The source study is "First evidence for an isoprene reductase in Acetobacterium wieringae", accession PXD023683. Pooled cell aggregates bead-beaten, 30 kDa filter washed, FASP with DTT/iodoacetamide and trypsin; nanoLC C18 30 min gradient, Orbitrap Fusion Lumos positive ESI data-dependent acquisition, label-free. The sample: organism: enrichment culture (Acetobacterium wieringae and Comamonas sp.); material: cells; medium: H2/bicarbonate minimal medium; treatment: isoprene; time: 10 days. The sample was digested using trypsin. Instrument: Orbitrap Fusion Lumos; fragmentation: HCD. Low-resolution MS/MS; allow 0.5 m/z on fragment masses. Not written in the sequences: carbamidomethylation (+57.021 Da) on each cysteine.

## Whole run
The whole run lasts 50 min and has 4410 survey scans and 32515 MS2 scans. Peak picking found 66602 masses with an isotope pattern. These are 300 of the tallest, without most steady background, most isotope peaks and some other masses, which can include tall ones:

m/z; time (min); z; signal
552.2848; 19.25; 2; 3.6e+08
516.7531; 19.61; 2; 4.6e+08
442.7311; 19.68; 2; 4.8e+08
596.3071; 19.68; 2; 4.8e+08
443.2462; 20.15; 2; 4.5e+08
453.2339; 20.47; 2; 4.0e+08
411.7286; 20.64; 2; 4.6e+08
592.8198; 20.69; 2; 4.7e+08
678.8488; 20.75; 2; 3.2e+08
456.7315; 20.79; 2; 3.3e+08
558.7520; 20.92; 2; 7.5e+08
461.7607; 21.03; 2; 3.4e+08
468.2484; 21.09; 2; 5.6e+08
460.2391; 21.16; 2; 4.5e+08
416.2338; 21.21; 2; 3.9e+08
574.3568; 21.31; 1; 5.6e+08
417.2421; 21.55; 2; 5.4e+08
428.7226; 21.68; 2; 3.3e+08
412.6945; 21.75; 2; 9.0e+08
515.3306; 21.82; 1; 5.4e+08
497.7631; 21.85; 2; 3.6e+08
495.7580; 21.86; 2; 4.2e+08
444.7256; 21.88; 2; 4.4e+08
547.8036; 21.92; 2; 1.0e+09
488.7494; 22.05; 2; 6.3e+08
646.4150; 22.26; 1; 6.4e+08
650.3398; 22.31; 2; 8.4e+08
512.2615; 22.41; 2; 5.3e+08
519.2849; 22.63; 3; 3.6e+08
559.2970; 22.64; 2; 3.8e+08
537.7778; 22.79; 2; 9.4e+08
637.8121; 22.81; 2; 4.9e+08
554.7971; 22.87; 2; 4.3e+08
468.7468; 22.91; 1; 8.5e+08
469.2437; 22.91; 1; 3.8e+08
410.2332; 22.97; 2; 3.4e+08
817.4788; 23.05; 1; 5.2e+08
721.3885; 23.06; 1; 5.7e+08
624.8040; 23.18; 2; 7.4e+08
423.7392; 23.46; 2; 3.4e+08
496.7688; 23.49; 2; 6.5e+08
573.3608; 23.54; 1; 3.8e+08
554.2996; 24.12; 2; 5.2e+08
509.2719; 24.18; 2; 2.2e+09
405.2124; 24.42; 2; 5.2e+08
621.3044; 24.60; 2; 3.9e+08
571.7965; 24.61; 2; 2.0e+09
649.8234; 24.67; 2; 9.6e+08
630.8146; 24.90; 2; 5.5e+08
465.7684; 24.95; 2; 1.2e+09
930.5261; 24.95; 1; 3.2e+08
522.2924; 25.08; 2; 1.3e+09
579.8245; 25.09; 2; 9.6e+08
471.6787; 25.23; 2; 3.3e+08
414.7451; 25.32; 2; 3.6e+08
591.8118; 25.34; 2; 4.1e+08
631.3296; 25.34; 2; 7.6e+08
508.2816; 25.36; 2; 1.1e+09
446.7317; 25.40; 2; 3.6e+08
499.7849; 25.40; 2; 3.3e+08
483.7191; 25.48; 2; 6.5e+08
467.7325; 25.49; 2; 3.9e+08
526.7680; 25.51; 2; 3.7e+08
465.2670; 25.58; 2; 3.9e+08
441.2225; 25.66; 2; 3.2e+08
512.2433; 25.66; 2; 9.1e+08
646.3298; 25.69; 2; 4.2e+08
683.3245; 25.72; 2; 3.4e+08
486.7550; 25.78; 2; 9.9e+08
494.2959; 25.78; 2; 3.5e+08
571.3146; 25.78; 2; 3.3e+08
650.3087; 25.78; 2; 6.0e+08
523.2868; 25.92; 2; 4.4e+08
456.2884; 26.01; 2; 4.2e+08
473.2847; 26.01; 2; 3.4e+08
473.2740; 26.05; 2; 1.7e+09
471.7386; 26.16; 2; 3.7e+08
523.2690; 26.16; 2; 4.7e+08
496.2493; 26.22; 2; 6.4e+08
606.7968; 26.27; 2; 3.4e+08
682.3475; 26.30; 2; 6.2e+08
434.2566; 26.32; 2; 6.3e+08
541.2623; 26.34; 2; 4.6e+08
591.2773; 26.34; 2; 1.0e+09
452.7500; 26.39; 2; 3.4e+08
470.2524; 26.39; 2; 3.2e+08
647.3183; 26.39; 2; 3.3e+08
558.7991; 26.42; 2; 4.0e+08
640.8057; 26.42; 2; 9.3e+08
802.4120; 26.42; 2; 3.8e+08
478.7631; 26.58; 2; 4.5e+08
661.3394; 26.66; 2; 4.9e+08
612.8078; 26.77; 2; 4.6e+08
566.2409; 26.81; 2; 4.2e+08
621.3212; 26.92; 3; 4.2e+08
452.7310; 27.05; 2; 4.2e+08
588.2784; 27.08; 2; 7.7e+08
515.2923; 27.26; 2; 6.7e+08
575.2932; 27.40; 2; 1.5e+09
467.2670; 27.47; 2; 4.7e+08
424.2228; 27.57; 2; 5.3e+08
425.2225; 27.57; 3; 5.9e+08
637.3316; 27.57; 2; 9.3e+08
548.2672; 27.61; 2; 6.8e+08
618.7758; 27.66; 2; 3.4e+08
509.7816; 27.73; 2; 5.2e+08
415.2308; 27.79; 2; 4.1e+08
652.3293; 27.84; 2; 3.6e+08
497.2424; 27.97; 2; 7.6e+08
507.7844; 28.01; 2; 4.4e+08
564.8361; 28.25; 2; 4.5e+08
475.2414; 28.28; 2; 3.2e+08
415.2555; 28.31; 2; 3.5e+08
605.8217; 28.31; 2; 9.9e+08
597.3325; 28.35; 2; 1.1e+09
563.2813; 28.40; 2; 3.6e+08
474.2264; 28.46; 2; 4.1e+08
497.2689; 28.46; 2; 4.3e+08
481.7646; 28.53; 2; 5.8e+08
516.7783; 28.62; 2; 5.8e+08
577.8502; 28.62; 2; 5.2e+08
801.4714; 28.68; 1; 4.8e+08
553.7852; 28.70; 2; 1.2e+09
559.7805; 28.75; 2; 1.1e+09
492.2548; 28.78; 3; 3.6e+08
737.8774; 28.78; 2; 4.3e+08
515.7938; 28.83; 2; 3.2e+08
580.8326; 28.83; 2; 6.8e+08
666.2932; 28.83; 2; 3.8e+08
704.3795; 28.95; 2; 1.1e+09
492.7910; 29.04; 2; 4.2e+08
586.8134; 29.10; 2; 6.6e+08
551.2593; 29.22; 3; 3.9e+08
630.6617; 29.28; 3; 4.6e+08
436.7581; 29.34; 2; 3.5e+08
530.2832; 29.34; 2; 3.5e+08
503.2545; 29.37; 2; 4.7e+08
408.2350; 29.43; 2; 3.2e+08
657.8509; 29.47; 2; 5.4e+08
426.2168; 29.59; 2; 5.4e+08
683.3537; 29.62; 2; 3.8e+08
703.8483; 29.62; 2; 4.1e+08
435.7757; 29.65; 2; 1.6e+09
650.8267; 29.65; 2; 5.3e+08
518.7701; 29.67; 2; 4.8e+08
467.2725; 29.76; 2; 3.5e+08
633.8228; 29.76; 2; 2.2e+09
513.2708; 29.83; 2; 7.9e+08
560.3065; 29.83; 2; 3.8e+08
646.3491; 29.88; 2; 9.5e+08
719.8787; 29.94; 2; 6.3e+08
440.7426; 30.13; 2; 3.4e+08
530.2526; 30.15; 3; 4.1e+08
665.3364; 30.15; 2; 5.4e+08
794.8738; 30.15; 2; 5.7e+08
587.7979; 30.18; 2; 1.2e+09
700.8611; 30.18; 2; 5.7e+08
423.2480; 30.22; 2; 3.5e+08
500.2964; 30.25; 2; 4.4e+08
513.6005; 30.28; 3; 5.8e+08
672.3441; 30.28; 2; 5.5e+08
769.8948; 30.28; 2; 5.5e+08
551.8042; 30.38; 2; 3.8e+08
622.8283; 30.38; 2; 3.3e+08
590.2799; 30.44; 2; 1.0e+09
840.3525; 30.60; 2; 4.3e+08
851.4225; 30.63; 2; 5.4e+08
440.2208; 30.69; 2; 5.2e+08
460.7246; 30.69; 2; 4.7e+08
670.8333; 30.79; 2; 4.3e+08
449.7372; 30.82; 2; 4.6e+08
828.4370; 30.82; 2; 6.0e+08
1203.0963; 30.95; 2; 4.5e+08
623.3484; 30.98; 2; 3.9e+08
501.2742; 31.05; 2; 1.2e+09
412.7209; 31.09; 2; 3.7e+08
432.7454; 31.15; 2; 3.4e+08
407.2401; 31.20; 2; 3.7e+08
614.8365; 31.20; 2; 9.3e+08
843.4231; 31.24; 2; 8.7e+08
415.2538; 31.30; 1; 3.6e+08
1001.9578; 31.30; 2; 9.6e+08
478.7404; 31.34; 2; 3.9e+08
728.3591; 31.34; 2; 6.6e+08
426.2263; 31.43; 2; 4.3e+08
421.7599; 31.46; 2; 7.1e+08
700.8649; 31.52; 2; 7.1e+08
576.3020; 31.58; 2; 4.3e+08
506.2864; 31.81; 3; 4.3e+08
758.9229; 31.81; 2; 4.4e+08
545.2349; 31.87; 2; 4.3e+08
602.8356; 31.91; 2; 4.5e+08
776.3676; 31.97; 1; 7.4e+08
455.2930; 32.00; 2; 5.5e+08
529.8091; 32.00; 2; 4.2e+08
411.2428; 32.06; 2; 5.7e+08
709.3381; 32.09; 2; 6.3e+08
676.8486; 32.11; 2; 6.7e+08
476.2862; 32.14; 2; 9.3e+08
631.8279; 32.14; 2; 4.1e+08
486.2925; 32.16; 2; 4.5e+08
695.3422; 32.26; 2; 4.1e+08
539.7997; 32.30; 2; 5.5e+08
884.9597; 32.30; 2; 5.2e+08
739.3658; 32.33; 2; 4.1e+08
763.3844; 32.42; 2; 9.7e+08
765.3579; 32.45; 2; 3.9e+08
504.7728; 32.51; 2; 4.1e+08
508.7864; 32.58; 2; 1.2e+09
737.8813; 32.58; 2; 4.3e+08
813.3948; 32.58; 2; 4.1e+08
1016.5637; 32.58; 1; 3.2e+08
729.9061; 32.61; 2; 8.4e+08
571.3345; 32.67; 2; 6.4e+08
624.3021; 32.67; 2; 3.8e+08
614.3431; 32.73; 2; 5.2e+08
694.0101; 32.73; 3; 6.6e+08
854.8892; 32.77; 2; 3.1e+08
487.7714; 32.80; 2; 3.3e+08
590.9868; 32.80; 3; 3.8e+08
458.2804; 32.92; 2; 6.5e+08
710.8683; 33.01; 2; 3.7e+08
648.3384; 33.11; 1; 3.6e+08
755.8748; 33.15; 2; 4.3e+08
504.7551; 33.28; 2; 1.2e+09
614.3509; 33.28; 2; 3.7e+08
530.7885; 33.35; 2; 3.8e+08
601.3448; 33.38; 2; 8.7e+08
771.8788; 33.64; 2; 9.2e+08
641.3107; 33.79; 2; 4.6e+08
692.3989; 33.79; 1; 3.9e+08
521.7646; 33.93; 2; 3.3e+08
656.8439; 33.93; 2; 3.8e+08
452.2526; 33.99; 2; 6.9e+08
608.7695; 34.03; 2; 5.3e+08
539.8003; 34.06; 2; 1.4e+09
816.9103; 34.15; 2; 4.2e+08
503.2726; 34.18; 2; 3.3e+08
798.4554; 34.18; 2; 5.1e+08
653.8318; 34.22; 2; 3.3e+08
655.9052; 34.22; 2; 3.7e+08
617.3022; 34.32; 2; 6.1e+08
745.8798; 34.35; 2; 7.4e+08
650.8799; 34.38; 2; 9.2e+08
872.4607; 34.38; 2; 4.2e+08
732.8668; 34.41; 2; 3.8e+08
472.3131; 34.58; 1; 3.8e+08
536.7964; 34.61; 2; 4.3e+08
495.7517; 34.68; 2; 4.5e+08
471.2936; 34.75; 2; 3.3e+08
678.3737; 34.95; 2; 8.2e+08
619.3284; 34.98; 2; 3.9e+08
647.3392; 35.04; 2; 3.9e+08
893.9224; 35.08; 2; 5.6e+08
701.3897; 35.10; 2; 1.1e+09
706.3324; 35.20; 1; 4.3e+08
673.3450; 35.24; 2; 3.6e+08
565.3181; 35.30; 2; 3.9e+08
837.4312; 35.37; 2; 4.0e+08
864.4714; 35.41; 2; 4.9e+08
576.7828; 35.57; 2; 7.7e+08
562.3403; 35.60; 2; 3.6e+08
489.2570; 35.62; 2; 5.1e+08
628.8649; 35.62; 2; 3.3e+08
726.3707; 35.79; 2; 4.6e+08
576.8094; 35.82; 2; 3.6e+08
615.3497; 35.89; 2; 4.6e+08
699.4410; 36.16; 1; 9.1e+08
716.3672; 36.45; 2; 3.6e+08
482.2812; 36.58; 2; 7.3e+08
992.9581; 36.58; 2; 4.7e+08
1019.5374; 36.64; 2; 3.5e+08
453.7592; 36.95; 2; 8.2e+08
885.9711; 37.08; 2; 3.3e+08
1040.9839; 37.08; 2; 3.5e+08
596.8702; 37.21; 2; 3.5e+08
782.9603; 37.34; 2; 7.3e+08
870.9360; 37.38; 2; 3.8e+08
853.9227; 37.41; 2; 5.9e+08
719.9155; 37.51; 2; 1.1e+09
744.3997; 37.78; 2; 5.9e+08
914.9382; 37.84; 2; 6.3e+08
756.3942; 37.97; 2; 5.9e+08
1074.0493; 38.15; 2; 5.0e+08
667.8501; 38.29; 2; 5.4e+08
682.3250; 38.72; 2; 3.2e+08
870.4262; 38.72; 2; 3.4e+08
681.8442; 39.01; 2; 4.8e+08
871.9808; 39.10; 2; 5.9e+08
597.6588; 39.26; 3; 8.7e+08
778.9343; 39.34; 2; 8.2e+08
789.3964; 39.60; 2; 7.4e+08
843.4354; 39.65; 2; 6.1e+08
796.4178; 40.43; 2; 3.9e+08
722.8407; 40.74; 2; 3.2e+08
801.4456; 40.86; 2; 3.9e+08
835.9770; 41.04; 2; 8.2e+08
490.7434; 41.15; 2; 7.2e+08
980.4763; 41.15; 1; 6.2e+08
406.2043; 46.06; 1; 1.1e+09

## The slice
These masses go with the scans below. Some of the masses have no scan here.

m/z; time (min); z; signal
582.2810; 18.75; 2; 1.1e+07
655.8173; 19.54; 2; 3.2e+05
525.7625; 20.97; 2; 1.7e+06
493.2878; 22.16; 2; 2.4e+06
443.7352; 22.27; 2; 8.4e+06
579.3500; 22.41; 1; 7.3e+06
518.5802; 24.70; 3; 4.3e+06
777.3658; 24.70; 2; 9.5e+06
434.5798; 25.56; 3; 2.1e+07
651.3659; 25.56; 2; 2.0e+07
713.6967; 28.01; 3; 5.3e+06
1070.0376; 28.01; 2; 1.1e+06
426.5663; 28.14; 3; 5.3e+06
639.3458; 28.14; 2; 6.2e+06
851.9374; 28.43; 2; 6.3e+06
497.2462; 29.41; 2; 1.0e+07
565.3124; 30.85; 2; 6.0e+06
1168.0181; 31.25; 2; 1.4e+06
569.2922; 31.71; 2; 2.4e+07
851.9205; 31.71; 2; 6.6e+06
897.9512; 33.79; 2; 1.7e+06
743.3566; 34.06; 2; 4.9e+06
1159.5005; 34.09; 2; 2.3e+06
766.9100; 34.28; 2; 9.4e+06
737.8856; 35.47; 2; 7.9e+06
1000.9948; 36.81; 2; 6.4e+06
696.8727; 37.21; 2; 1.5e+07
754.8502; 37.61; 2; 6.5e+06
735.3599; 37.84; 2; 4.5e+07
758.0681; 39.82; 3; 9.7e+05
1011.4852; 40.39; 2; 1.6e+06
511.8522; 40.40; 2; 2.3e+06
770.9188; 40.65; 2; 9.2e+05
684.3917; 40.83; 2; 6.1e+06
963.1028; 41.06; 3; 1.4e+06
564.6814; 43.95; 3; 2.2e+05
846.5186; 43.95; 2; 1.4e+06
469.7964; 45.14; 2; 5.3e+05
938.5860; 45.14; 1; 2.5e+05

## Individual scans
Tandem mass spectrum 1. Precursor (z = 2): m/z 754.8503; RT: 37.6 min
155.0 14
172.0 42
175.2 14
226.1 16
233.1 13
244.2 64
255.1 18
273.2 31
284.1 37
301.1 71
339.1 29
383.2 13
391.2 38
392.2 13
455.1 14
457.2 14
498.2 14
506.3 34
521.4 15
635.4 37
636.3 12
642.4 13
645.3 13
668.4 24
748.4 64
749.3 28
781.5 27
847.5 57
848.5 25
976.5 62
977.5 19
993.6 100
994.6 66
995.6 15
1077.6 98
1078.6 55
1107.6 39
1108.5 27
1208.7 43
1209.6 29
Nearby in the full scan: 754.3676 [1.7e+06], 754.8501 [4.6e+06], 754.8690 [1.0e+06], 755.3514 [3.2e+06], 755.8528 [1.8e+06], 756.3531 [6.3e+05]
Putative peptide: GNEMTEVIEDFPK [0.99]
Fragment matches:
mz,ion
155.0,b2-NH3
172.0,b2
226.1,y2-H2O
244.2,y2
273.2,a3
284.1,b3-NH3
301.1,b3
391.2,y3
392.2,y3 isotope
506.3,y4
635.4,y5
636.3,y5 isotope
645.3,b6-NH3
748.4,y6
749.3,y6 isotope
847.5,y7
848.5,y7 isotope
976.5,y8
977.5,y8 isotope
1077.6,y9
1078.6,y9 isotope
1208.7,y10
1209.6,y10 isotope

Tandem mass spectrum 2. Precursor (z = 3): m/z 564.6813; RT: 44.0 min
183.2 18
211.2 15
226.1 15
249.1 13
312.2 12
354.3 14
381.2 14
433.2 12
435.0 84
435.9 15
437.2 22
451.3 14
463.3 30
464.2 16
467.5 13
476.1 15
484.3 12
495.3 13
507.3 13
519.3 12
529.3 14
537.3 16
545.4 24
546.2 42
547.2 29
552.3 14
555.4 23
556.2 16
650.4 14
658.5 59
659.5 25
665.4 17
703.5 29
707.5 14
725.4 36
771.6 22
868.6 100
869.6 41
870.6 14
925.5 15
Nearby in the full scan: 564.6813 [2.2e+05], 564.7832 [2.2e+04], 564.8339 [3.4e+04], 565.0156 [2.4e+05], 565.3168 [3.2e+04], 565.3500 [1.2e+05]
Putative peptide: ELSPQLGVPIILLTAK [0.90]
Fragment matches:
mz,ion
312.2,b3-H2O
435.0,y8++
484.3,y9++
537.3,b5-H2O
545.4,y5
555.4,b5
650.4,b6-H2O
658.5,y6
659.5,y6 isotope
707.5,b7-H2O
725.4,b7
771.6,y7
868.6,y8
869.6,y8 isotope

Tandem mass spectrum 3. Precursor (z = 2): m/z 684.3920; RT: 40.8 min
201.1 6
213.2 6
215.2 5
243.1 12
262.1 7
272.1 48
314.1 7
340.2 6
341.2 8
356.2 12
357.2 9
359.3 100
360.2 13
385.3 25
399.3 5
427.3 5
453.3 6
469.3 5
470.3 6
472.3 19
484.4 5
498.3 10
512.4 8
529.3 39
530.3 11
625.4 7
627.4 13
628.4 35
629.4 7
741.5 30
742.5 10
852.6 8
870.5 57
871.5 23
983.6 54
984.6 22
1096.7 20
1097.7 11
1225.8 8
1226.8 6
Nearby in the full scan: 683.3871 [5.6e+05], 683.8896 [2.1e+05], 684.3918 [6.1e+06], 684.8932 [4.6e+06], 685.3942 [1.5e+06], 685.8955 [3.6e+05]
Putative peptide: AAELLELVGLPDK [0.99]
Fragment matches:
mz,ion
262.1,y2
272.1,b3
341.2,y3-H2O
359.3,y3
360.2,y3 isotope
385.3,b4
470.3,a5
472.3,y4
498.3,b5
512.4,y5-NH3
529.3,y5
530.3,y5 isotope
627.4,b6
628.4,y6
629.4,y6 isotope
741.5,y7
742.5,y7 isotope
852.6,y8-H2O
870.5,y8
871.5,y8 isotope
983.6,y9
984.6,y9 isotope
1096.7,y10
1097.7,y10 isotope
1225.8,y11
1226.8,y11 isotope

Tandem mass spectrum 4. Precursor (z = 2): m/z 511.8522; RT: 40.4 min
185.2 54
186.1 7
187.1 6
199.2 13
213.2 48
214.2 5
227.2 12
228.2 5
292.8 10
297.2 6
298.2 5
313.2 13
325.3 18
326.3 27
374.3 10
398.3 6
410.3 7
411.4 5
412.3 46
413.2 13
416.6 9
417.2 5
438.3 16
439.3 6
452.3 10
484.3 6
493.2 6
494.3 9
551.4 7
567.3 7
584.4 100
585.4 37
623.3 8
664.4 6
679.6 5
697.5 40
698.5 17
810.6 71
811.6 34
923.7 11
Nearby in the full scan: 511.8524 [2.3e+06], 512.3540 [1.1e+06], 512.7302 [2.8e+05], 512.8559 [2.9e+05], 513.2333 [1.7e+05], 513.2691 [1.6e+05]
Putative peptide: VLLLPLNIK [0.99]
Fragment matches:
mz,ion
185.2,a2
213.2,b2
292.8,y5++
326.3,b3
374.3,y3
439.3,b4
567.3,y5-NH3
584.4,y5
585.4,y5 isotope
697.5,y6
698.5,y6 isotope
810.6,y7
811.6,y7 isotope
923.7,y8

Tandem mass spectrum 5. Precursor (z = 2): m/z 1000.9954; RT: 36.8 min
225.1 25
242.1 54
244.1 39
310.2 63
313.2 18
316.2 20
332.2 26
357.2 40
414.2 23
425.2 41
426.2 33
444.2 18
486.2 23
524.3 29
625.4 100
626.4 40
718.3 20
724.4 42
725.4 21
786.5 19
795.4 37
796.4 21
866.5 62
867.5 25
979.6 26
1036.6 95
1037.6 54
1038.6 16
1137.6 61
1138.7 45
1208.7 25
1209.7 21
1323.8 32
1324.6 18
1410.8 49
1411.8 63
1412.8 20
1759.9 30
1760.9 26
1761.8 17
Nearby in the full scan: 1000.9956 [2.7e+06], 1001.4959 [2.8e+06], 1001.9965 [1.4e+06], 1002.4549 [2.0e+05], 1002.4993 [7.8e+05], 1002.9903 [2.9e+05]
Putative peptide: IQDSFSDATGLAAVTVDYK [0.99]
Fragment matches:
mz,ion
225.1,b2-NH3
242.1,b2
310.2,y2
357.2,b3
425.2,y3
444.2,b4
524.3,y4
625.4,y5
626.4,y5 isotope
724.4,y6
725.4,y6 isotope
795.4,y7
796.4,y7 isotope
866.5,y8
867.5,y8 isotope
979.6,y9
1036.6,y10
1037.6,y10 isotope
1137.6,y11
1138.7,y11 isotope
1208.7,y12
1209.7,y12 isotope
1323.8,y13
1410.8,y14
1759.9,y17
1760.9,y17 isotope

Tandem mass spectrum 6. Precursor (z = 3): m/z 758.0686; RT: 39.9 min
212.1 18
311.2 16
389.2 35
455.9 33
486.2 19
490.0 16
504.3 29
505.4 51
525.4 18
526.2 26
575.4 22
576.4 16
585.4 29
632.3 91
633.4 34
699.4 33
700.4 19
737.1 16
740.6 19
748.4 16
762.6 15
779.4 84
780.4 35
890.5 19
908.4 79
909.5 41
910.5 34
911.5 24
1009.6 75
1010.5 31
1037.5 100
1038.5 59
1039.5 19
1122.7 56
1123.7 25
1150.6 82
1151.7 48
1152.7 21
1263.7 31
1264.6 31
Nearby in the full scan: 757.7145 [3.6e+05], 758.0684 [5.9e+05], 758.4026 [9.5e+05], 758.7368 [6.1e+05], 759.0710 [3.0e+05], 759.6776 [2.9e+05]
Putative peptide: SKGNVVNPNVIIEEFGADTLR [0.99]
Fragment matches:
mz,ion
389.2,y3
455.9,b9++
486.2,b5
504.3,y4
505.4,b10++
575.4,y5
585.4,b6
632.3,y6
633.4,y6 isotope
699.4,b7
700.4,b7 isotope
779.4,y7
780.4,y7 isotope
890.5,y8-H2O
908.4,y8
909.5,y8 isotope
1009.6,b10
1010.5,b10 isotope
1037.5,y9
1038.5,y9 isotope
1122.7,b11
1123.7,b11 isotope
1150.6,y10
1151.7,y10 isotope
1263.7,y11
1264.6,y11 isotope

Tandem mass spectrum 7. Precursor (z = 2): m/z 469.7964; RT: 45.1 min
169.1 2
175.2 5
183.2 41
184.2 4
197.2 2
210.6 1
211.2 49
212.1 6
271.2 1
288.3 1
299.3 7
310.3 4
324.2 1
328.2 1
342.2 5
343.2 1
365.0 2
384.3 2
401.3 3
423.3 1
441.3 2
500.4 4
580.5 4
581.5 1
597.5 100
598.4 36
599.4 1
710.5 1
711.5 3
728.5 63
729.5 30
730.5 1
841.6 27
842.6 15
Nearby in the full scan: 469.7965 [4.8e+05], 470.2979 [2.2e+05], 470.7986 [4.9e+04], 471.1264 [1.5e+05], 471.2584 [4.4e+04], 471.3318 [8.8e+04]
Putative peptide: PLMPVIIR [0.99]
Fragment matches:
mz,ion
175.2,y1
183.2,a2
211.2,b2
288.3,y2
299.3,y5++
342.2,b3
365.0,y6++
401.3,y3
500.4,y4
580.5,y5-NH3
581.5,y5-NH3 isotope
597.5,y5
598.4,y5 isotope
711.5,y6-NH3
728.5,y6
729.5,y6 isotope
841.6,y7
842.6,y7 isotope

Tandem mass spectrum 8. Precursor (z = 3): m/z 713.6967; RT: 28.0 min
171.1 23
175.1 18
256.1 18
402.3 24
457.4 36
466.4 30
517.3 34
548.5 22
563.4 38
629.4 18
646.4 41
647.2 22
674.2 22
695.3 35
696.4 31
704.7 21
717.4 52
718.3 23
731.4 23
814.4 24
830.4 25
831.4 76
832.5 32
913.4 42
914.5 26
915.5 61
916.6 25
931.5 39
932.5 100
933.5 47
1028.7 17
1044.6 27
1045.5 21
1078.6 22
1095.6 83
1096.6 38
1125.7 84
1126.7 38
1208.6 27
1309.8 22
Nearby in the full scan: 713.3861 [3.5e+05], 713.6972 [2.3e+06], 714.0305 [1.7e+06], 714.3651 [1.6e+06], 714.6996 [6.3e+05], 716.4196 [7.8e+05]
Putative peptide: VVDKCEVTIYTNAEDVKR [0.99]
Fragment matches:
mz,ion
171.1,a2
175.1,y1
402.3,y3
466.4,b8++
517.3,y4
548.5,y9++
629.4,y5-NH3
646.4,y5
647.2,y5 isotope
704.7,y12++
717.4,y6
718.3,y6 isotope
731.4,b6
814.4,y7-NH3
830.4,b7
831.4,y7
832.5,y7 isotope
913.4,y15++
915.5,y8-NH3
916.6,y8-NH3 isotope
931.5,b8
932.5,y8
933.5,y8 isotope
1044.6,b9
1045.5,b9 isotope
1078.6,y9-NH3
1095.6,y9
1096.6,y9 isotope
1208.6,y10
1309.8,y11

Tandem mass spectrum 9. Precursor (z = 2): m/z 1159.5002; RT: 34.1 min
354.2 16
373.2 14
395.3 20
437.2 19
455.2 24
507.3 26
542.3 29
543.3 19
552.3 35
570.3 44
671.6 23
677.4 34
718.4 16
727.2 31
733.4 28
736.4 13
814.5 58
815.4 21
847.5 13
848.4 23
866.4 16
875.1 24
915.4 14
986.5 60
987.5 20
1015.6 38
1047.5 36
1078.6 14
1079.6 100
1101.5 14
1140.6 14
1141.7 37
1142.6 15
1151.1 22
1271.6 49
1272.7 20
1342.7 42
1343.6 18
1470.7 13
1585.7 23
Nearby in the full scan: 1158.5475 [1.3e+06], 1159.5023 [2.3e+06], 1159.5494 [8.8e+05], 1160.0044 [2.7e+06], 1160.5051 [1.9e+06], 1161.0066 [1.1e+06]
Putative peptide: [Gln->pyro-Glu]-QELTDYDQAIGDGDHGINMSR [0.99]
Fragment matches:
mz,ion
354.2,b3
437.2,b4-H2O
455.2,b4
507.3,y4
542.3,a5
552.3,b5-H2O
570.3,b5
677.4,y6
733.4,b6
814.5,y7
815.4,y7 isotope
848.4,b7
875.1,y16++
986.5,y9
987.5,y9 isotope
1047.5,b9
1101.5,y10
1140.6,y11-H2O
1271.6,y12
1272.7,y12 isotope
1342.7,y13
1343.6,y13 isotope
1470.7,y14
1585.7,y15

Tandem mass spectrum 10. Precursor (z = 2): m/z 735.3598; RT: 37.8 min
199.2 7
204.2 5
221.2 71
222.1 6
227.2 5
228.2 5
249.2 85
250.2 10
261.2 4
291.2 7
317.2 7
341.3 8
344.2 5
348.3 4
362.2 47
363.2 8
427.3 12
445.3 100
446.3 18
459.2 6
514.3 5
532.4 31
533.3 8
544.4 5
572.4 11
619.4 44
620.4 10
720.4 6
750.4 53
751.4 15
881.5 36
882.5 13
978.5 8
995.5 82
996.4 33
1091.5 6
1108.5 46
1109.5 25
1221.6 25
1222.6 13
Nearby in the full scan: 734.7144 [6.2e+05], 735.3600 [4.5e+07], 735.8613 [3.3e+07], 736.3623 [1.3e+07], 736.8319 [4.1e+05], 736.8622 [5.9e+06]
Putative peptide: TFLLNMMSSPGSGK [0.99]
Fragment matches:
mz,ion
204.2,y2
221.2,a2
249.2,b2
291.2,y3
344.2,b3-H2O
348.3,y4
362.2,b3
363.2,b3 isotope
427.3,y5-H2O
445.3,y5
446.3,y5 isotope
514.3,y6-H2O
532.4,y6
533.3,y6 isotope
572.4,b5-NH3
619.4,y7
620.4,y7 isotope
720.4,b6
750.4,y8
751.4,y8 isotope
881.5,y9
882.5,y9 isotope
978.5,y10-NH3
995.5,y10
996.4,y10 isotope
1091.5,y11-NH3
1108.5,y11
1109.5,y11 isotope
1221.6,y12
1222.6,y12 isotope

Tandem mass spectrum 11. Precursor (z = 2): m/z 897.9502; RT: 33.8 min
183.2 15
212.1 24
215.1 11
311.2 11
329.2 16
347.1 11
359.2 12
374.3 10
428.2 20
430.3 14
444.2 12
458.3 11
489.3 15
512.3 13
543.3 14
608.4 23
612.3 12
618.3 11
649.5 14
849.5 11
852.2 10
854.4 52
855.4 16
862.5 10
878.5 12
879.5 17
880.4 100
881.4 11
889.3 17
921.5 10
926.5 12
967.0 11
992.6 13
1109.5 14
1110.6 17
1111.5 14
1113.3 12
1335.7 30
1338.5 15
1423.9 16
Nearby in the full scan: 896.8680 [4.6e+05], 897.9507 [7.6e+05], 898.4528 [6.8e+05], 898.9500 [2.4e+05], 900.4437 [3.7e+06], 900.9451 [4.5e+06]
Putative peptide: NMTIEEQAFEIDKVK [0.90]
Fragment matches:
mz,ion
329.2,b3-H2O
347.1,b3
374.3,y3
489.3,y4
878.5,y7
889.3,parent-H2O++
1335.7,y11

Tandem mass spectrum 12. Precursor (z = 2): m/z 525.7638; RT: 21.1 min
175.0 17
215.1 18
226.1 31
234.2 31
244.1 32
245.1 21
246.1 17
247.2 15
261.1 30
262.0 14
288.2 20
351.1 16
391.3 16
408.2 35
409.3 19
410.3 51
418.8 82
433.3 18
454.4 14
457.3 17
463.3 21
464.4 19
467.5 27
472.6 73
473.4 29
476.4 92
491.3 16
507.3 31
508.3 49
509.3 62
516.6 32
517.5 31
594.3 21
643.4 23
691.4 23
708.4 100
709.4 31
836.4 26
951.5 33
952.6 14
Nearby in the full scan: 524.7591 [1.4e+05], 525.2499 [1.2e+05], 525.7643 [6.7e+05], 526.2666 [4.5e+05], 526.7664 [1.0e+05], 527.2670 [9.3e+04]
Putative peptide: VDKNADFNK [0.99]
Fragment matches:
mz,ion
215.1,b2
244.1,y2-NH3
261.1,y2
391.3,y3-NH3
408.2,y3
418.8,y7++
457.3,b4
476.4,y8++
516.6,parent-H2O++
594.3,y5
643.4,b6
691.4,y6-NH3
708.4,y6
709.4,y6 isotope
836.4,y7
951.5,y8
952.6,y8 isotope

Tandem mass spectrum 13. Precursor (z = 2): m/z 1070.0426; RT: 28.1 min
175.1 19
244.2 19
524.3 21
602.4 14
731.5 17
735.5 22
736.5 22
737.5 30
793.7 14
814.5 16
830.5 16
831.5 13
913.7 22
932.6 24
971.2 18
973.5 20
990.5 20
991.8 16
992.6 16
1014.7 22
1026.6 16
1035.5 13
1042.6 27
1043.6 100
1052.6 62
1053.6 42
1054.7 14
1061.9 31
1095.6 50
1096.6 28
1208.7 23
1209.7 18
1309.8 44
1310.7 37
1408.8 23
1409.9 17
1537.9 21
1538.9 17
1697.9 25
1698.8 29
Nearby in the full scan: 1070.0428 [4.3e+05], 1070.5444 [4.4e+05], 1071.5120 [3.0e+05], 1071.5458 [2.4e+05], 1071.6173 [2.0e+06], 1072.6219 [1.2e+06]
Same neutral mass as scan 8, in a different charge state and at about the same time. Shared peaks include that scan's b7, y1, y7, y8, y9, y10, y11 and y15++.
Putative peptide: VVDKCEVTIYTNAEDVKR [0.99]
Fragment matches:
mz,ion
175.1,y1
602.4,b5
731.5,b6
814.5,y7-NH3
830.5,b7
831.5,y7
913.7,y15++
932.6,y8
971.2,y16++
1026.6,b9-H2O
1061.9,parent-NH3++
1095.6,y9
1096.6,y9 isotope
1208.7,y10
1209.7,y10 isotope
1309.8,y11
1310.7,y11 isotope
1408.8,y12
1409.9,y12 isotope
1537.9,y13
1538.9,y13 isotope
1697.9,y14
1698.8,y14 isotope

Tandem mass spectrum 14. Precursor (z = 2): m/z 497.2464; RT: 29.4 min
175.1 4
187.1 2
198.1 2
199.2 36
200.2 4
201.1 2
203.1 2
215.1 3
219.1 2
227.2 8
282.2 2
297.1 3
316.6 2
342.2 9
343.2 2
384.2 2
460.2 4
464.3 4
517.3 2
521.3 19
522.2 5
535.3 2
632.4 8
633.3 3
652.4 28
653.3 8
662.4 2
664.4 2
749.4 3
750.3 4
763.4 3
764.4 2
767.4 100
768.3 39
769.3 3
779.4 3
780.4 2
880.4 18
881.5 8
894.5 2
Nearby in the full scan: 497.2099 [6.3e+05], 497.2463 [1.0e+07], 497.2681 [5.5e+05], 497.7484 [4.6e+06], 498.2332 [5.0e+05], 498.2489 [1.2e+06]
Putative peptide: IIDMGGTMR [0.99]
Fragment matches:
mz,ion
175.1,y1
199.2,a2
227.2,b2
342.2,b3
464.3,y4
521.3,y5
522.2,y5 isotope
652.4,y6
653.3,y6 isotope
749.4,y7-H2O
750.3,y7-NH3
767.4,y7
768.3,y7 isotope
880.4,y8
881.5,y8 isotope

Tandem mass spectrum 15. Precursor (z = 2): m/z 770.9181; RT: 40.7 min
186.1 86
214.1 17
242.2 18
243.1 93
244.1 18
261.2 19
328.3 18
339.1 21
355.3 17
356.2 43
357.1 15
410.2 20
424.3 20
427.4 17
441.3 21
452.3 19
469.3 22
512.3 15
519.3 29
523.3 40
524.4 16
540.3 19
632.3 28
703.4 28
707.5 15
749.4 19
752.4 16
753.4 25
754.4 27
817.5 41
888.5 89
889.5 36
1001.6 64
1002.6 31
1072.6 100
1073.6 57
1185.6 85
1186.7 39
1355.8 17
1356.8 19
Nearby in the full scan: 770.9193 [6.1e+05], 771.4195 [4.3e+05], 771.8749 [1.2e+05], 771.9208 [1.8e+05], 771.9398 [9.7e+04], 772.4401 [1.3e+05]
Putative peptide: NAGLLAIANALEENK [0.99]
Fragment matches:
mz,ion
186.1,b2
243.1,b3
261.2,y2
328.3,a4
339.1,b4-NH3
356.2,b4
357.1,b4 isotope
441.3,a5
452.3,b5-NH3
469.3,b5
512.3,a6
519.3,y4
523.3,b6-NH3
524.4,b6-NH3 isotope
540.3,b6
632.3,y5
703.4,y6
707.5,b8-NH3
817.5,y7
888.5,y8
889.5,y8 isotope
1001.6,y9
1002.6,y9 isotope
1072.6,y10
1073.6,y10 isotope
1185.6,y11
1186.7,y11 isotope
1355.8,y13

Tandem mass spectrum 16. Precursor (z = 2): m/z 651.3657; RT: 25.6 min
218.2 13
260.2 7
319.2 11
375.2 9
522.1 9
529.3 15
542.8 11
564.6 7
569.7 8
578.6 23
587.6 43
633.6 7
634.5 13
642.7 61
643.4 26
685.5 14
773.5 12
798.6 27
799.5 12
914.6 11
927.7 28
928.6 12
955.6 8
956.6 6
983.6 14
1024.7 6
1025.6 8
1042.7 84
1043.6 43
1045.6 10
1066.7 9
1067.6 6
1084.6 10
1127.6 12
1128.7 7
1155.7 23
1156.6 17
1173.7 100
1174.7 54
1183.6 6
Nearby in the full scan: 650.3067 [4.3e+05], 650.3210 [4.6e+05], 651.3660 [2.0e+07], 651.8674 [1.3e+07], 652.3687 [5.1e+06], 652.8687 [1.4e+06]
Putative peptide: KMDEIRPITAK [0.99]
Fragment matches:
mz,ion
218.2,y2
260.2,b2
319.2,y3
375.2,b3
522.1,y9++
529.3,y5
578.6,b10++ or y10-H2O++
587.6,y10++
642.7,parent-H2O++
685.5,y6
773.5,b6
798.6,y7
799.5,y7 isotope
927.7,y8
928.6,y8 isotope
955.6,a8
983.6,b8
1024.7,y9-H2O
1025.6,y9-NH3
1042.7,y9
1043.6,y9 isotope
1066.7,b9-H2O
1084.6,b9
1155.7,b10
1173.7,y10
1174.7,y10 isotope

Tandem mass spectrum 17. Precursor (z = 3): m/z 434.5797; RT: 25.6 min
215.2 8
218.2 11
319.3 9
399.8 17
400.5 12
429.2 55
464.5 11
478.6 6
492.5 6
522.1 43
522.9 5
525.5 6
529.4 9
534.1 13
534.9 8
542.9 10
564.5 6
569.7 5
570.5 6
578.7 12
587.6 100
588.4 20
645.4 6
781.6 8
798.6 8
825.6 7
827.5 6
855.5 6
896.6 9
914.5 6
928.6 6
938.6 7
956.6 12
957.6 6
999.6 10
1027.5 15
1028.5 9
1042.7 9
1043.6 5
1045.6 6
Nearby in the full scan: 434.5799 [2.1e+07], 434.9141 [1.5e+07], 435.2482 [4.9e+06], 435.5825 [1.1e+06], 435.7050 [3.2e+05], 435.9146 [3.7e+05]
Same neutral mass as scan 16, at another charge and at about the same time. Recurring here: scan 16's y2, y3, y5, y7, y9, y9++ and y10++.
Putative peptide: KMDEIRPITAK [0.99]
Fragment matches:
mz,ion
218.2,y2
319.3,y3
399.8,y7++
464.5,y8++
492.5,b8++
522.1,y9++
529.4,y5
534.1,b9-H2O++
542.9,b9++
578.7,b10++ or y10-H2O++
587.6,y10++
781.6,y7-NH3
798.6,y7
1042.7,y9
1043.6,y9 isotope

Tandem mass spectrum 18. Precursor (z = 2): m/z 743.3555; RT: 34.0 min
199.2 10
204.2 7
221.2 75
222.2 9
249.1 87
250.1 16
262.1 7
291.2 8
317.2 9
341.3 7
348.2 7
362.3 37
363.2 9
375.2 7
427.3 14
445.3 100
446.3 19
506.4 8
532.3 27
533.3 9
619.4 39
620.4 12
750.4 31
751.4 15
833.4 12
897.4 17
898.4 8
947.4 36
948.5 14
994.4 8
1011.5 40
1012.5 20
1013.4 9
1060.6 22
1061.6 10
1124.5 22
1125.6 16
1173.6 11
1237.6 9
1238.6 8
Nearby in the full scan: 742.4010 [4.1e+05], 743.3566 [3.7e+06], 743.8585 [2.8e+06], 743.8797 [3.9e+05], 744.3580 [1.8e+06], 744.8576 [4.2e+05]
Relative to scan 10, the neutral mass is about 15.99 Da heavier. The peaks in common include that scan's b3, y2, y3, y4, y5, y6, y7 and y8. Shifted by that mass: scan 10's y9 to 897.4, y10 to 1011.5, y11 to 1124.5, y12 to 1237.6.
Putative peptide: TFLLNM[Oxidation]MSSPGSGK [0.90]; TFLLNMM[Oxidation]SSPGSGK [0.05]
Positional isomers that this scan does not fully resolve.
Fragment matches (first sequence):
mz,ion
204.2,y2
221.2,a2
249.1,b2
291.2,y3
348.2,y4
362.3,b3
363.2,b3 isotope
427.3,y5-H2O
445.3,y5
446.3,y5 isotope
506.4,y10++
532.3,y6
533.3,y6 isotope
619.4,y7
620.4,y7 isotope
750.4,y8
751.4,y8 isotope
897.4,y9
898.4,y9 isotope
994.4,y10-NH3
1011.5,y10
1012.5,y10 isotope
1124.5,y11
1125.6,y11 isotope
1237.6,y12
1238.6,y12 isotope

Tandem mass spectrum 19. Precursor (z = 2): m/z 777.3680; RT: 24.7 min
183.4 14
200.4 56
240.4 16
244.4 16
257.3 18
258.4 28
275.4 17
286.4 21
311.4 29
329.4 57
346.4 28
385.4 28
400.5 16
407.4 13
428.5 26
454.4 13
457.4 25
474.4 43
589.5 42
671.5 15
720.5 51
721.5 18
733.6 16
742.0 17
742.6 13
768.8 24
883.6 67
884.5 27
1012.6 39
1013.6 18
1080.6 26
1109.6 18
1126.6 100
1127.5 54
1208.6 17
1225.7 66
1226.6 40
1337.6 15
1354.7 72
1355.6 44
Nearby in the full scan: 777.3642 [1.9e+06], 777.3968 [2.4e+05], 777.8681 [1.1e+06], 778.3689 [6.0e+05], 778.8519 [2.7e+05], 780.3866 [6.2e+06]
Putative peptide: AKEVNEYMDQAQK [0.99]
Fragment matches:
mz,ion
200.4,b2
257.3,y2-H2O
258.4,y2-NH3
275.4,y2
311.4,b3-H2O
329.4,b3
346.4,y3
400.5,a4
428.5,b4
457.4,y4-NH3
474.4,y4
589.5,y5
671.5,b6
720.5,y6
721.5,y6 isotope
742.0,y12++
768.8,parent-H2O++
883.6,y7
884.5,y7 isotope
1012.6,y8
1013.6,y8 isotope
1080.6,b9
1109.6,y9-NH3
1126.6,y9
1127.5,y9 isotope
1208.6,b10
1225.7,y10
1226.6,y10 isotope
1337.6,y11-NH3
1354.7,y11
1355.6,y11 isotope

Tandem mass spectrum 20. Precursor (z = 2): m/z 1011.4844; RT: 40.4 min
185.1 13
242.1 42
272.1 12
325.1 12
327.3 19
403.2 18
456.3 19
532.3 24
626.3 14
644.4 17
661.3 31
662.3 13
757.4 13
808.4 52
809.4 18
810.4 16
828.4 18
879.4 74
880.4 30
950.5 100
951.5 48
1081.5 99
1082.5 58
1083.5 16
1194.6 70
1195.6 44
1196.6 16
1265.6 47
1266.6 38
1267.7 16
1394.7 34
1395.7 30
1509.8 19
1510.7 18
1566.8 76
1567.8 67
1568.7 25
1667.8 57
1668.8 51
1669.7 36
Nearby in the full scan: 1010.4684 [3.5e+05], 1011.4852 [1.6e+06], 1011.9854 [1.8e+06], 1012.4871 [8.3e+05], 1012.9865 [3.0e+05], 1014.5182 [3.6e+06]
Putative peptide: ALGLTGDEALMAAFEENNR [0.99]
Fragment matches:
mz,ion
185.1,b2
242.1,b3
272.1,y2-NH3
327.3,a4
403.2,y3
456.3,b5
532.3,y4
644.4,y5-NH3
661.3,y5
662.3,y5 isotope
757.4,b8
808.4,y6
809.4,y6 isotope
828.4,b9
879.4,y7
880.4,y7 isotope
950.5,y8
951.5,y8 isotope
1081.5,y9
1082.5,y9 isotope
1194.6,y10
1195.6,y10 isotope
1265.6,y11
1266.6,y11 isotope
1394.7,y12
1395.7,y12 isotope
1509.8,y13
1510.7,y13 isotope
1566.8,y14
1567.8,y14 isotope
1667.8,y15
1668.8,y15 isotope

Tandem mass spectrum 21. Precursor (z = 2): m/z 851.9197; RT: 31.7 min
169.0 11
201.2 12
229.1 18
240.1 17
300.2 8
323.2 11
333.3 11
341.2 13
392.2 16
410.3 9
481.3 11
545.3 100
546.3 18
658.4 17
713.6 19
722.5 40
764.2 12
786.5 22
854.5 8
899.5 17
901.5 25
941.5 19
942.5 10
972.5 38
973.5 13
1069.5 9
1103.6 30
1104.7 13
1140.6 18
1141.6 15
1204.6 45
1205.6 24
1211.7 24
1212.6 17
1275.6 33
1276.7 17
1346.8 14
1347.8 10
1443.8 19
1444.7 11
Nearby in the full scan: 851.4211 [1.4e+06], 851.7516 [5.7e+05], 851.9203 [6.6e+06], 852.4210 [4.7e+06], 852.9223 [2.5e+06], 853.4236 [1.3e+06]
Putative peptide: TGTPAATMADQIPDSVK [0.99]
Fragment matches:
mz,ion
229.1,y2-NH3
333.3,y3
410.3,b5-H2O
481.3,b6-H2O
545.3,y5
546.3,y5 isotope
658.4,y6
722.5,y14++
764.2,y15-H2O++
786.5,y7
899.5,b10-H2O
901.5,y8
972.5,y9
973.5,y9 isotope
1103.6,y10
1104.7,y10 isotope
1140.6,b12-H2O
1204.6,y11
1205.6,y11 isotope
1275.6,y12
1276.7,y12 isotope
1346.8,y13
1347.8,y13 isotope
1443.8,y14
1444.7,y14 isotope

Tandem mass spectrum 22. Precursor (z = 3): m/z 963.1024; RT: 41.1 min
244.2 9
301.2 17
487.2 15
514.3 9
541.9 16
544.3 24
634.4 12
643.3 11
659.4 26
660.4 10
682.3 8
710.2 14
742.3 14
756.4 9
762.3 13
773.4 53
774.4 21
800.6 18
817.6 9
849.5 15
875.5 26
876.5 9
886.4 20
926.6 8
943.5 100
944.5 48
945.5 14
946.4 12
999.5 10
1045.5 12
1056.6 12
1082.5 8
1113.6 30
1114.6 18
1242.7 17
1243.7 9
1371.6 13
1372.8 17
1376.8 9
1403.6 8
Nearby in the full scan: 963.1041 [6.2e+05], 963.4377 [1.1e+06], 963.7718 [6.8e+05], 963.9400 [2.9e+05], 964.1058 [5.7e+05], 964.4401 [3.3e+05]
Putative peptide: GDMPASEEEVQETIEEGIGINN[Deamidated]GWGPK [0.98]
Fragment matches:
mz,ion
244.2,y2
301.2,y3
487.2,y4
544.3,y5
659.4,y6
660.4,y6 isotope
756.4,y7-NH3
773.4,y7
774.4,y7 isotope
886.4,y8
926.6,y9-NH3
943.5,y9
944.5,y9 isotope
1045.5,b10
1056.6,y10
1113.6,y11
1114.6,y11 isotope
1242.7,y12
1243.7,y12 isotope
1371.6,y13 or b26++
1403.6,b13

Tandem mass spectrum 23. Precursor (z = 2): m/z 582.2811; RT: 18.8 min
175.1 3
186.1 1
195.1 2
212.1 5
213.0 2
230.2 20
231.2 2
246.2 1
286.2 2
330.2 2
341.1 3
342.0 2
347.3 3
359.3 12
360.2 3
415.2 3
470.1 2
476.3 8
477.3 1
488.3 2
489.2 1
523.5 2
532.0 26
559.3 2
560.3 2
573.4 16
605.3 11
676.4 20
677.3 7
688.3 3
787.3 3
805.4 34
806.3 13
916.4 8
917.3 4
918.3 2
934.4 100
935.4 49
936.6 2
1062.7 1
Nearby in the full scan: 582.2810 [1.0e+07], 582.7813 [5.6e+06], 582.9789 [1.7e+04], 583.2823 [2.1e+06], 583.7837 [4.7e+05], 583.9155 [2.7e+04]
Putative peptide: TKEEAEETAR [0.99]
Fragment matches:
mz,ion
175.1,y1
212.1,b2-H2O
230.2,b2
246.2,y2
341.1,b3-H2O
347.3,y3
359.3,b3
360.2,b3 isotope
470.1,b4-H2O
476.3,y4
477.3,y4 isotope
488.3,b4
532.0,y9++
559.3,b5
573.4,parent-H2O++
605.3,y5
676.4,y6
677.3,y6 isotope
688.3,b6
787.3,y7-H2O
805.4,y7
806.3,y7 isotope
916.4,y8-H2O
917.3,y8-H2O isotope
934.4,y8
935.4,y8 isotope

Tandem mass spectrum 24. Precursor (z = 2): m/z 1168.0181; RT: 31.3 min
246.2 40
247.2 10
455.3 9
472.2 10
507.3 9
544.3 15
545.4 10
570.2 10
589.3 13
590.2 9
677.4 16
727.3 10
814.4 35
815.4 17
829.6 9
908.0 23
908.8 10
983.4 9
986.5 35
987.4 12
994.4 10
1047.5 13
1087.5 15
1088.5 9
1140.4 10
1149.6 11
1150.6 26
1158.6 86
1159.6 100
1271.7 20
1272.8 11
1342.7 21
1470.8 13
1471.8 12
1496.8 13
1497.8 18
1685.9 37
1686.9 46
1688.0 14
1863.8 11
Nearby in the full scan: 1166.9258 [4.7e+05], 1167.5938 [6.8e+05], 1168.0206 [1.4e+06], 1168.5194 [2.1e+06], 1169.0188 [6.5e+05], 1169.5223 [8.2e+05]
Compared with scan 9, the neutral mass is about 17.04 Da heavier. Recurring here: that scan's y4, y6, y7, y9, y12, y13 and y14. Moved by the same mass: scan 9's b4 to 472.2.
Putative peptide: QELTDYDQAIGDGDHGINMSR [0.99]
Fragment matches:
mz,ion
455.3,b4-NH3
472.2,b4
507.3,y4
570.2,b5-NH3
677.4,y6
814.4,y7
815.4,y7 isotope
986.5,y9
987.4,y9 isotope
1047.5,b9-NH3
1149.6,a10
1158.6,y11
1271.7,y12
1272.8,y12 isotope
1342.7,y13
1470.8,y14
1471.8,y14 isotope
1863.8,y17

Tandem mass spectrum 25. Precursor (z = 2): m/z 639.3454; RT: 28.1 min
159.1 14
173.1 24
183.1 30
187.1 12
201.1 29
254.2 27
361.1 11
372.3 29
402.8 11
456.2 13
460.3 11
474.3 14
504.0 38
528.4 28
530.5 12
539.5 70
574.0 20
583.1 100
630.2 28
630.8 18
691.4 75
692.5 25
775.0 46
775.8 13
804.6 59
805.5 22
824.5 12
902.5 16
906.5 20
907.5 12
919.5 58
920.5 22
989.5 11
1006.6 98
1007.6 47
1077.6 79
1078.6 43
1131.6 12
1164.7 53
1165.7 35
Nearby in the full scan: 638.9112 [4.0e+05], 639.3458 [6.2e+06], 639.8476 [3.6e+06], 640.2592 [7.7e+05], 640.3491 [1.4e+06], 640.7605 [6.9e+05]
Putative peptide: LSASDLYRPQK [0.99]
Fragment matches:
mz,ion
173.1,a2
183.1,b2-H2O
201.1,b2
254.2,b3-H2O
372.3,y3
402.8,y6++
456.2,b5-H2O
460.3,y7++
474.3,b5
504.0,y8++
528.4,y4
530.5,y9-H2O++
539.5,y9++
574.0,y10-H2O++
583.1,y10++
630.2,parent-H2O++
691.4,y5
692.5,y5 isotope
804.6,y6
805.5,y6 isotope
902.5,y7-NH3
906.5,b8
907.5,b8 isotope
919.5,y7
920.5,y7 isotope
989.5,y8-NH3
1006.6,y8
1007.6,y8 isotope
1077.6,y9
1078.6,y9 isotope
1131.6,b10
1164.7,y10
1165.7,y10 isotope

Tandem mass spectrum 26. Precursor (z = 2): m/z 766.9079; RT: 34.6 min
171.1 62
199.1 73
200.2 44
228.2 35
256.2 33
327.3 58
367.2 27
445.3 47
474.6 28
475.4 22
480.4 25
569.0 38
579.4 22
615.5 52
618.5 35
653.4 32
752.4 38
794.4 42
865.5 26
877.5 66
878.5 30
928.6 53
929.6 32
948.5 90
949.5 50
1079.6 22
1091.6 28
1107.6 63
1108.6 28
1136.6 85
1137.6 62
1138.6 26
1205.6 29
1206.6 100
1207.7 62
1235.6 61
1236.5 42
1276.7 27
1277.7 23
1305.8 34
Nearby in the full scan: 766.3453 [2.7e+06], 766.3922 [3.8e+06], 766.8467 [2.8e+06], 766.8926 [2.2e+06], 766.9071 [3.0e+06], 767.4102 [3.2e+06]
Putative peptide: NLVVNQLVYEEGR [0.99]
Fragment matches:
mz,ion
228.2,b2
327.3,b3
653.4,y5
752.4,y6
865.5,y7
1107.6,y9
1108.6,y9 isotope
1206.6,y10
1207.7,y10 isotope
1305.8,y11

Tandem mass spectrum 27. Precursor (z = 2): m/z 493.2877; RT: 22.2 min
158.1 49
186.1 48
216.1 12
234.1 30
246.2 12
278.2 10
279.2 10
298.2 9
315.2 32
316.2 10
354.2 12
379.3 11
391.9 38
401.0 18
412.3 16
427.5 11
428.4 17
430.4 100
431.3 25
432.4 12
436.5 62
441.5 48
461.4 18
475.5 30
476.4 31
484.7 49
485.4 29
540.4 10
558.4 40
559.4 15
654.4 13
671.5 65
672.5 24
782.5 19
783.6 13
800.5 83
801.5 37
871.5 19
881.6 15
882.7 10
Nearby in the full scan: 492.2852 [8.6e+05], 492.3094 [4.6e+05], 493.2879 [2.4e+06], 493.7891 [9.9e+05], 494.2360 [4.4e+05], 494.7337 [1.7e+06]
Putative peptide: NAELKPVSK [0.99]
Fragment matches:
mz,ion
158.1,a2
186.1,b2
234.1,y2
298.2,b3-NH3
315.2,b3
401.0,y7++
412.3,y4-H2O
428.4,b4
430.4,y4
431.3,y4 isotope
436.5,y8++
484.7,parent-H2O++
540.4,y5-H2O
558.4,y5
559.4,y5 isotope
671.5,y6
672.5,y6 isotope
782.5,y7-H2O
800.5,y7
801.5,y7 isotope
871.5,y8

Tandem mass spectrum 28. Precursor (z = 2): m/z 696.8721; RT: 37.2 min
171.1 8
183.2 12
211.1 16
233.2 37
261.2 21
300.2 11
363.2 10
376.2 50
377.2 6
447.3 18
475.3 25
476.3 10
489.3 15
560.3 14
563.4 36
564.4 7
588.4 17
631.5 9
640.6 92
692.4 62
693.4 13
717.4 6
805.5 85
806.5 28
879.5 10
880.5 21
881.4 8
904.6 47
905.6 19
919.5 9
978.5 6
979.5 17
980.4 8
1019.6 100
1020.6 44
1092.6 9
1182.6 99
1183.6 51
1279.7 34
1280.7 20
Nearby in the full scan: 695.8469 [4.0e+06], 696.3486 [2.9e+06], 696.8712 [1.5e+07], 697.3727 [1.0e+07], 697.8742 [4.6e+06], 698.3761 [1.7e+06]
Putative peptide: IPYDVLESISTR [0.99]
Fragment matches:
mz,ion
183.2,a2
211.1,b2
363.2,y3
489.3,b4
560.3,a5
563.4,y5
564.4,y5 isotope
588.4,b5
631.5,y11-H2O++
640.6,y11++
692.4,y6
693.4,y6 isotope
805.5,y7
806.5,y7 isotope
904.6,y8
905.6,y8 isotope
1019.6,y9
1020.6,y9 isotope
1182.6,y10
1183.6,y10 isotope
1279.7,y11
1280.7,y11 isotope

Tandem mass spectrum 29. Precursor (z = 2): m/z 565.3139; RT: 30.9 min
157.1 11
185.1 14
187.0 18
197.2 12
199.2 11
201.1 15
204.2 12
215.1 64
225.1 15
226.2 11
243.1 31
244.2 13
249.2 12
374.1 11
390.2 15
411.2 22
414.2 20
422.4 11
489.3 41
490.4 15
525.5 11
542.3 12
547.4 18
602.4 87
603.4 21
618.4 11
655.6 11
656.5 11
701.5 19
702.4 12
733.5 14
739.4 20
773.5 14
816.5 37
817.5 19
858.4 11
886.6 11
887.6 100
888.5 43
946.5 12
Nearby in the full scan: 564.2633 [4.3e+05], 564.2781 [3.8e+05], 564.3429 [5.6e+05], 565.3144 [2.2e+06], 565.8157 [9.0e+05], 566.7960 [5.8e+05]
Putative peptide: EIADVIVTNR [0.98]
Fragment matches:
mz,ion
157.1,y1-H2O
215.1,a2
225.1,b2-H2O
243.1,b2
390.2,y3
411.2,b4-H2O
489.3,y4
490.4,y4 isotope
602.4,y5
603.4,y5 isotope
701.5,y6
816.5,y7
817.5,y7 isotope
887.6,y8
888.5,y8 isotope

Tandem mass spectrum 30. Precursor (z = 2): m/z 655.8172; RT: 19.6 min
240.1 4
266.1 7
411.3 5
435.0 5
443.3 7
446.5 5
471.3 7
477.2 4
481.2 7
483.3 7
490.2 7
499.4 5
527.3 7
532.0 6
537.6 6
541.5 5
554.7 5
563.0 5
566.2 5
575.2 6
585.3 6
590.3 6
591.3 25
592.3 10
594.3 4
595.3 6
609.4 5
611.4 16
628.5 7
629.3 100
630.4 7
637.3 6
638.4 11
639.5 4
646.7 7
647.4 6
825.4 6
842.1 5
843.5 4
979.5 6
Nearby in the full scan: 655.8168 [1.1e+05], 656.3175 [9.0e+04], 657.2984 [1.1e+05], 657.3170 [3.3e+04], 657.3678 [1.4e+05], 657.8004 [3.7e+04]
Putative peptide: HQKPTQQMQQG [0.99]
Fragment matches:
mz,ion
266.1,b2
591.3,y5
979.5,b8

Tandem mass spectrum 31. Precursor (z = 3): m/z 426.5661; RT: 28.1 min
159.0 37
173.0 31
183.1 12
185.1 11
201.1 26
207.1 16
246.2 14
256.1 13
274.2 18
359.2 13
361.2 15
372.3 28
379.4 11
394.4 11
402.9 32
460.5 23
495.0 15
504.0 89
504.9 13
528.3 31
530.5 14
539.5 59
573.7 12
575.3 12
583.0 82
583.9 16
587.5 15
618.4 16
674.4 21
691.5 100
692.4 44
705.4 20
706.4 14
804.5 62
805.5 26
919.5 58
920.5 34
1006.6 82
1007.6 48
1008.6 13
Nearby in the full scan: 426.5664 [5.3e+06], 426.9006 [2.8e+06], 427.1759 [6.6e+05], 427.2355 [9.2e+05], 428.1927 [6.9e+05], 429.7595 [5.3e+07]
The same neutral mass as scan 25, in a different charge state and at about the same time. The peaks in common include that scan's y6, y6++, y7, y7++, y8, y8++, y9++ and y10++.
Putative peptide: LSASDLYRPQK [0.99]
Fragment matches:
mz,ion
173.0,a2
183.1,b2-H2O
201.1,b2
359.2,b4
372.3,y3
402.9,y6++
460.5,y7++
495.0,y8-H2O++
504.0,y8++
528.3,y4
530.5,y9-H2O++
539.5,y9++
583.0,y10++
674.4,y5-NH3
691.5,y5
692.4,y5 isotope
804.5,y6
805.5,y6 isotope
919.5,y7
920.5,y7 isotope
1006.6,y8
1007.6,y8 isotope

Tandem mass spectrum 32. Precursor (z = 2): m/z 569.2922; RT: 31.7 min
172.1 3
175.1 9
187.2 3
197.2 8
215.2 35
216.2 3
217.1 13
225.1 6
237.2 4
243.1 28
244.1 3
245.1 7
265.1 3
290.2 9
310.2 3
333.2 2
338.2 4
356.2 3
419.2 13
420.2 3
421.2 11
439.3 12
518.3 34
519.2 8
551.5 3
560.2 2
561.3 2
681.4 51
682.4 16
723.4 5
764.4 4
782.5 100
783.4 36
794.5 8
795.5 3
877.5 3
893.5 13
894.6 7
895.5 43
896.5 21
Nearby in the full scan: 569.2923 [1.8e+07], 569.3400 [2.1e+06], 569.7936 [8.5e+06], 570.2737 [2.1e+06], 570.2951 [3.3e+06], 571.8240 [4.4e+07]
Putative peptide: ELITYVEDR [0.99]
Fragment matches:
mz,ion
175.1,y1
215.2,a2
225.1,b2-H2O
243.1,b2
290.2,y2
338.2,b3-H2O
356.2,b3
419.2,y3
420.2,y3 isotope
439.3,b4-H2O
518.3,y4
519.2,y4 isotope
681.4,y5
682.4,y5 isotope
764.4,y6-H2O
782.5,y6
783.4,y6 isotope
877.5,y7-H2O
895.5,y7
896.5,y7 isotope

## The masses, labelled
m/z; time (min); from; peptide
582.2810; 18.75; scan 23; TKEEAEETAR
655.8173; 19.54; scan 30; HQKPTQQMQQG
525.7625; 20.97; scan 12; VDKNADFNK
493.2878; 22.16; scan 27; NAELKPVSK
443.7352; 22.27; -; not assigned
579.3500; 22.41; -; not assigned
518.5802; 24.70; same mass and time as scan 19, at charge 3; AKEVNEYMDQAQK
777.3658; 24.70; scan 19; AKEVNEYMDQAQK
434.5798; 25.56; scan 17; KMDEIRPITAK
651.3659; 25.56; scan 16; KMDEIRPITAK
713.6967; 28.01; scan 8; VVDKCEVTIYTNAEDVKR
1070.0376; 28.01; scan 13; VVDKCEVTIYTNAEDVKR
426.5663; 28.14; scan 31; LSASDLYRPQK
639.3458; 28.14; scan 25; LSASDLYRPQK
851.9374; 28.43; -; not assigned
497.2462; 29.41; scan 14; IIDMGGTMR
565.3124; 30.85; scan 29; EIADVIVTNR
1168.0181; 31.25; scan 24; QELTDYDQAIGDGDHGINMSR
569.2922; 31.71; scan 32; ELITYVEDR
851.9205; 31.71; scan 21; TGTPAATMADQIPDSVK
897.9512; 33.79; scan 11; NMTIEEQAFEIDKVK
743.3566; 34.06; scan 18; TFLLNM[Oxidation]MSSPGSGK (site uncertain)
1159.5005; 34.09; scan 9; [Gln->pyro-Glu]-QELTDYDQAIGDGDHGINMSR
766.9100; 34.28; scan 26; NLVVNQLVYEEGR
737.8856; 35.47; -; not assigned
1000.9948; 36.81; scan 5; IQDSFSDATGLAAVTVDYK
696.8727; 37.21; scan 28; IPYDVLESISTR
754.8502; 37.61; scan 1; GNEMTEVIEDFPK
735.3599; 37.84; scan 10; TFLLNMMSSPGSGK
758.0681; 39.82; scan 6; SKGNVVNPNVIIEEFGADTLR
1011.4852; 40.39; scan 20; ALGLTGDEALMAAFEENNR
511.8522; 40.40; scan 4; VLLLPLNIK
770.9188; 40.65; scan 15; NAGLLAIANALEENK
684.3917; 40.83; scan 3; AAELLELVGLPDK
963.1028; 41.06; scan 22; GDMPASEEEVQETIEEGIGINN[Deamidated]GWGPK
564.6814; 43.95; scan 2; ELSPQLGVPIILLTAK
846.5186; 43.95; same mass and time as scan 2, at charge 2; ELSPQLGVPIILLTAK
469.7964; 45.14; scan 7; PLMPVIIR
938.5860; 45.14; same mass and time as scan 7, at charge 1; PLMPVIIR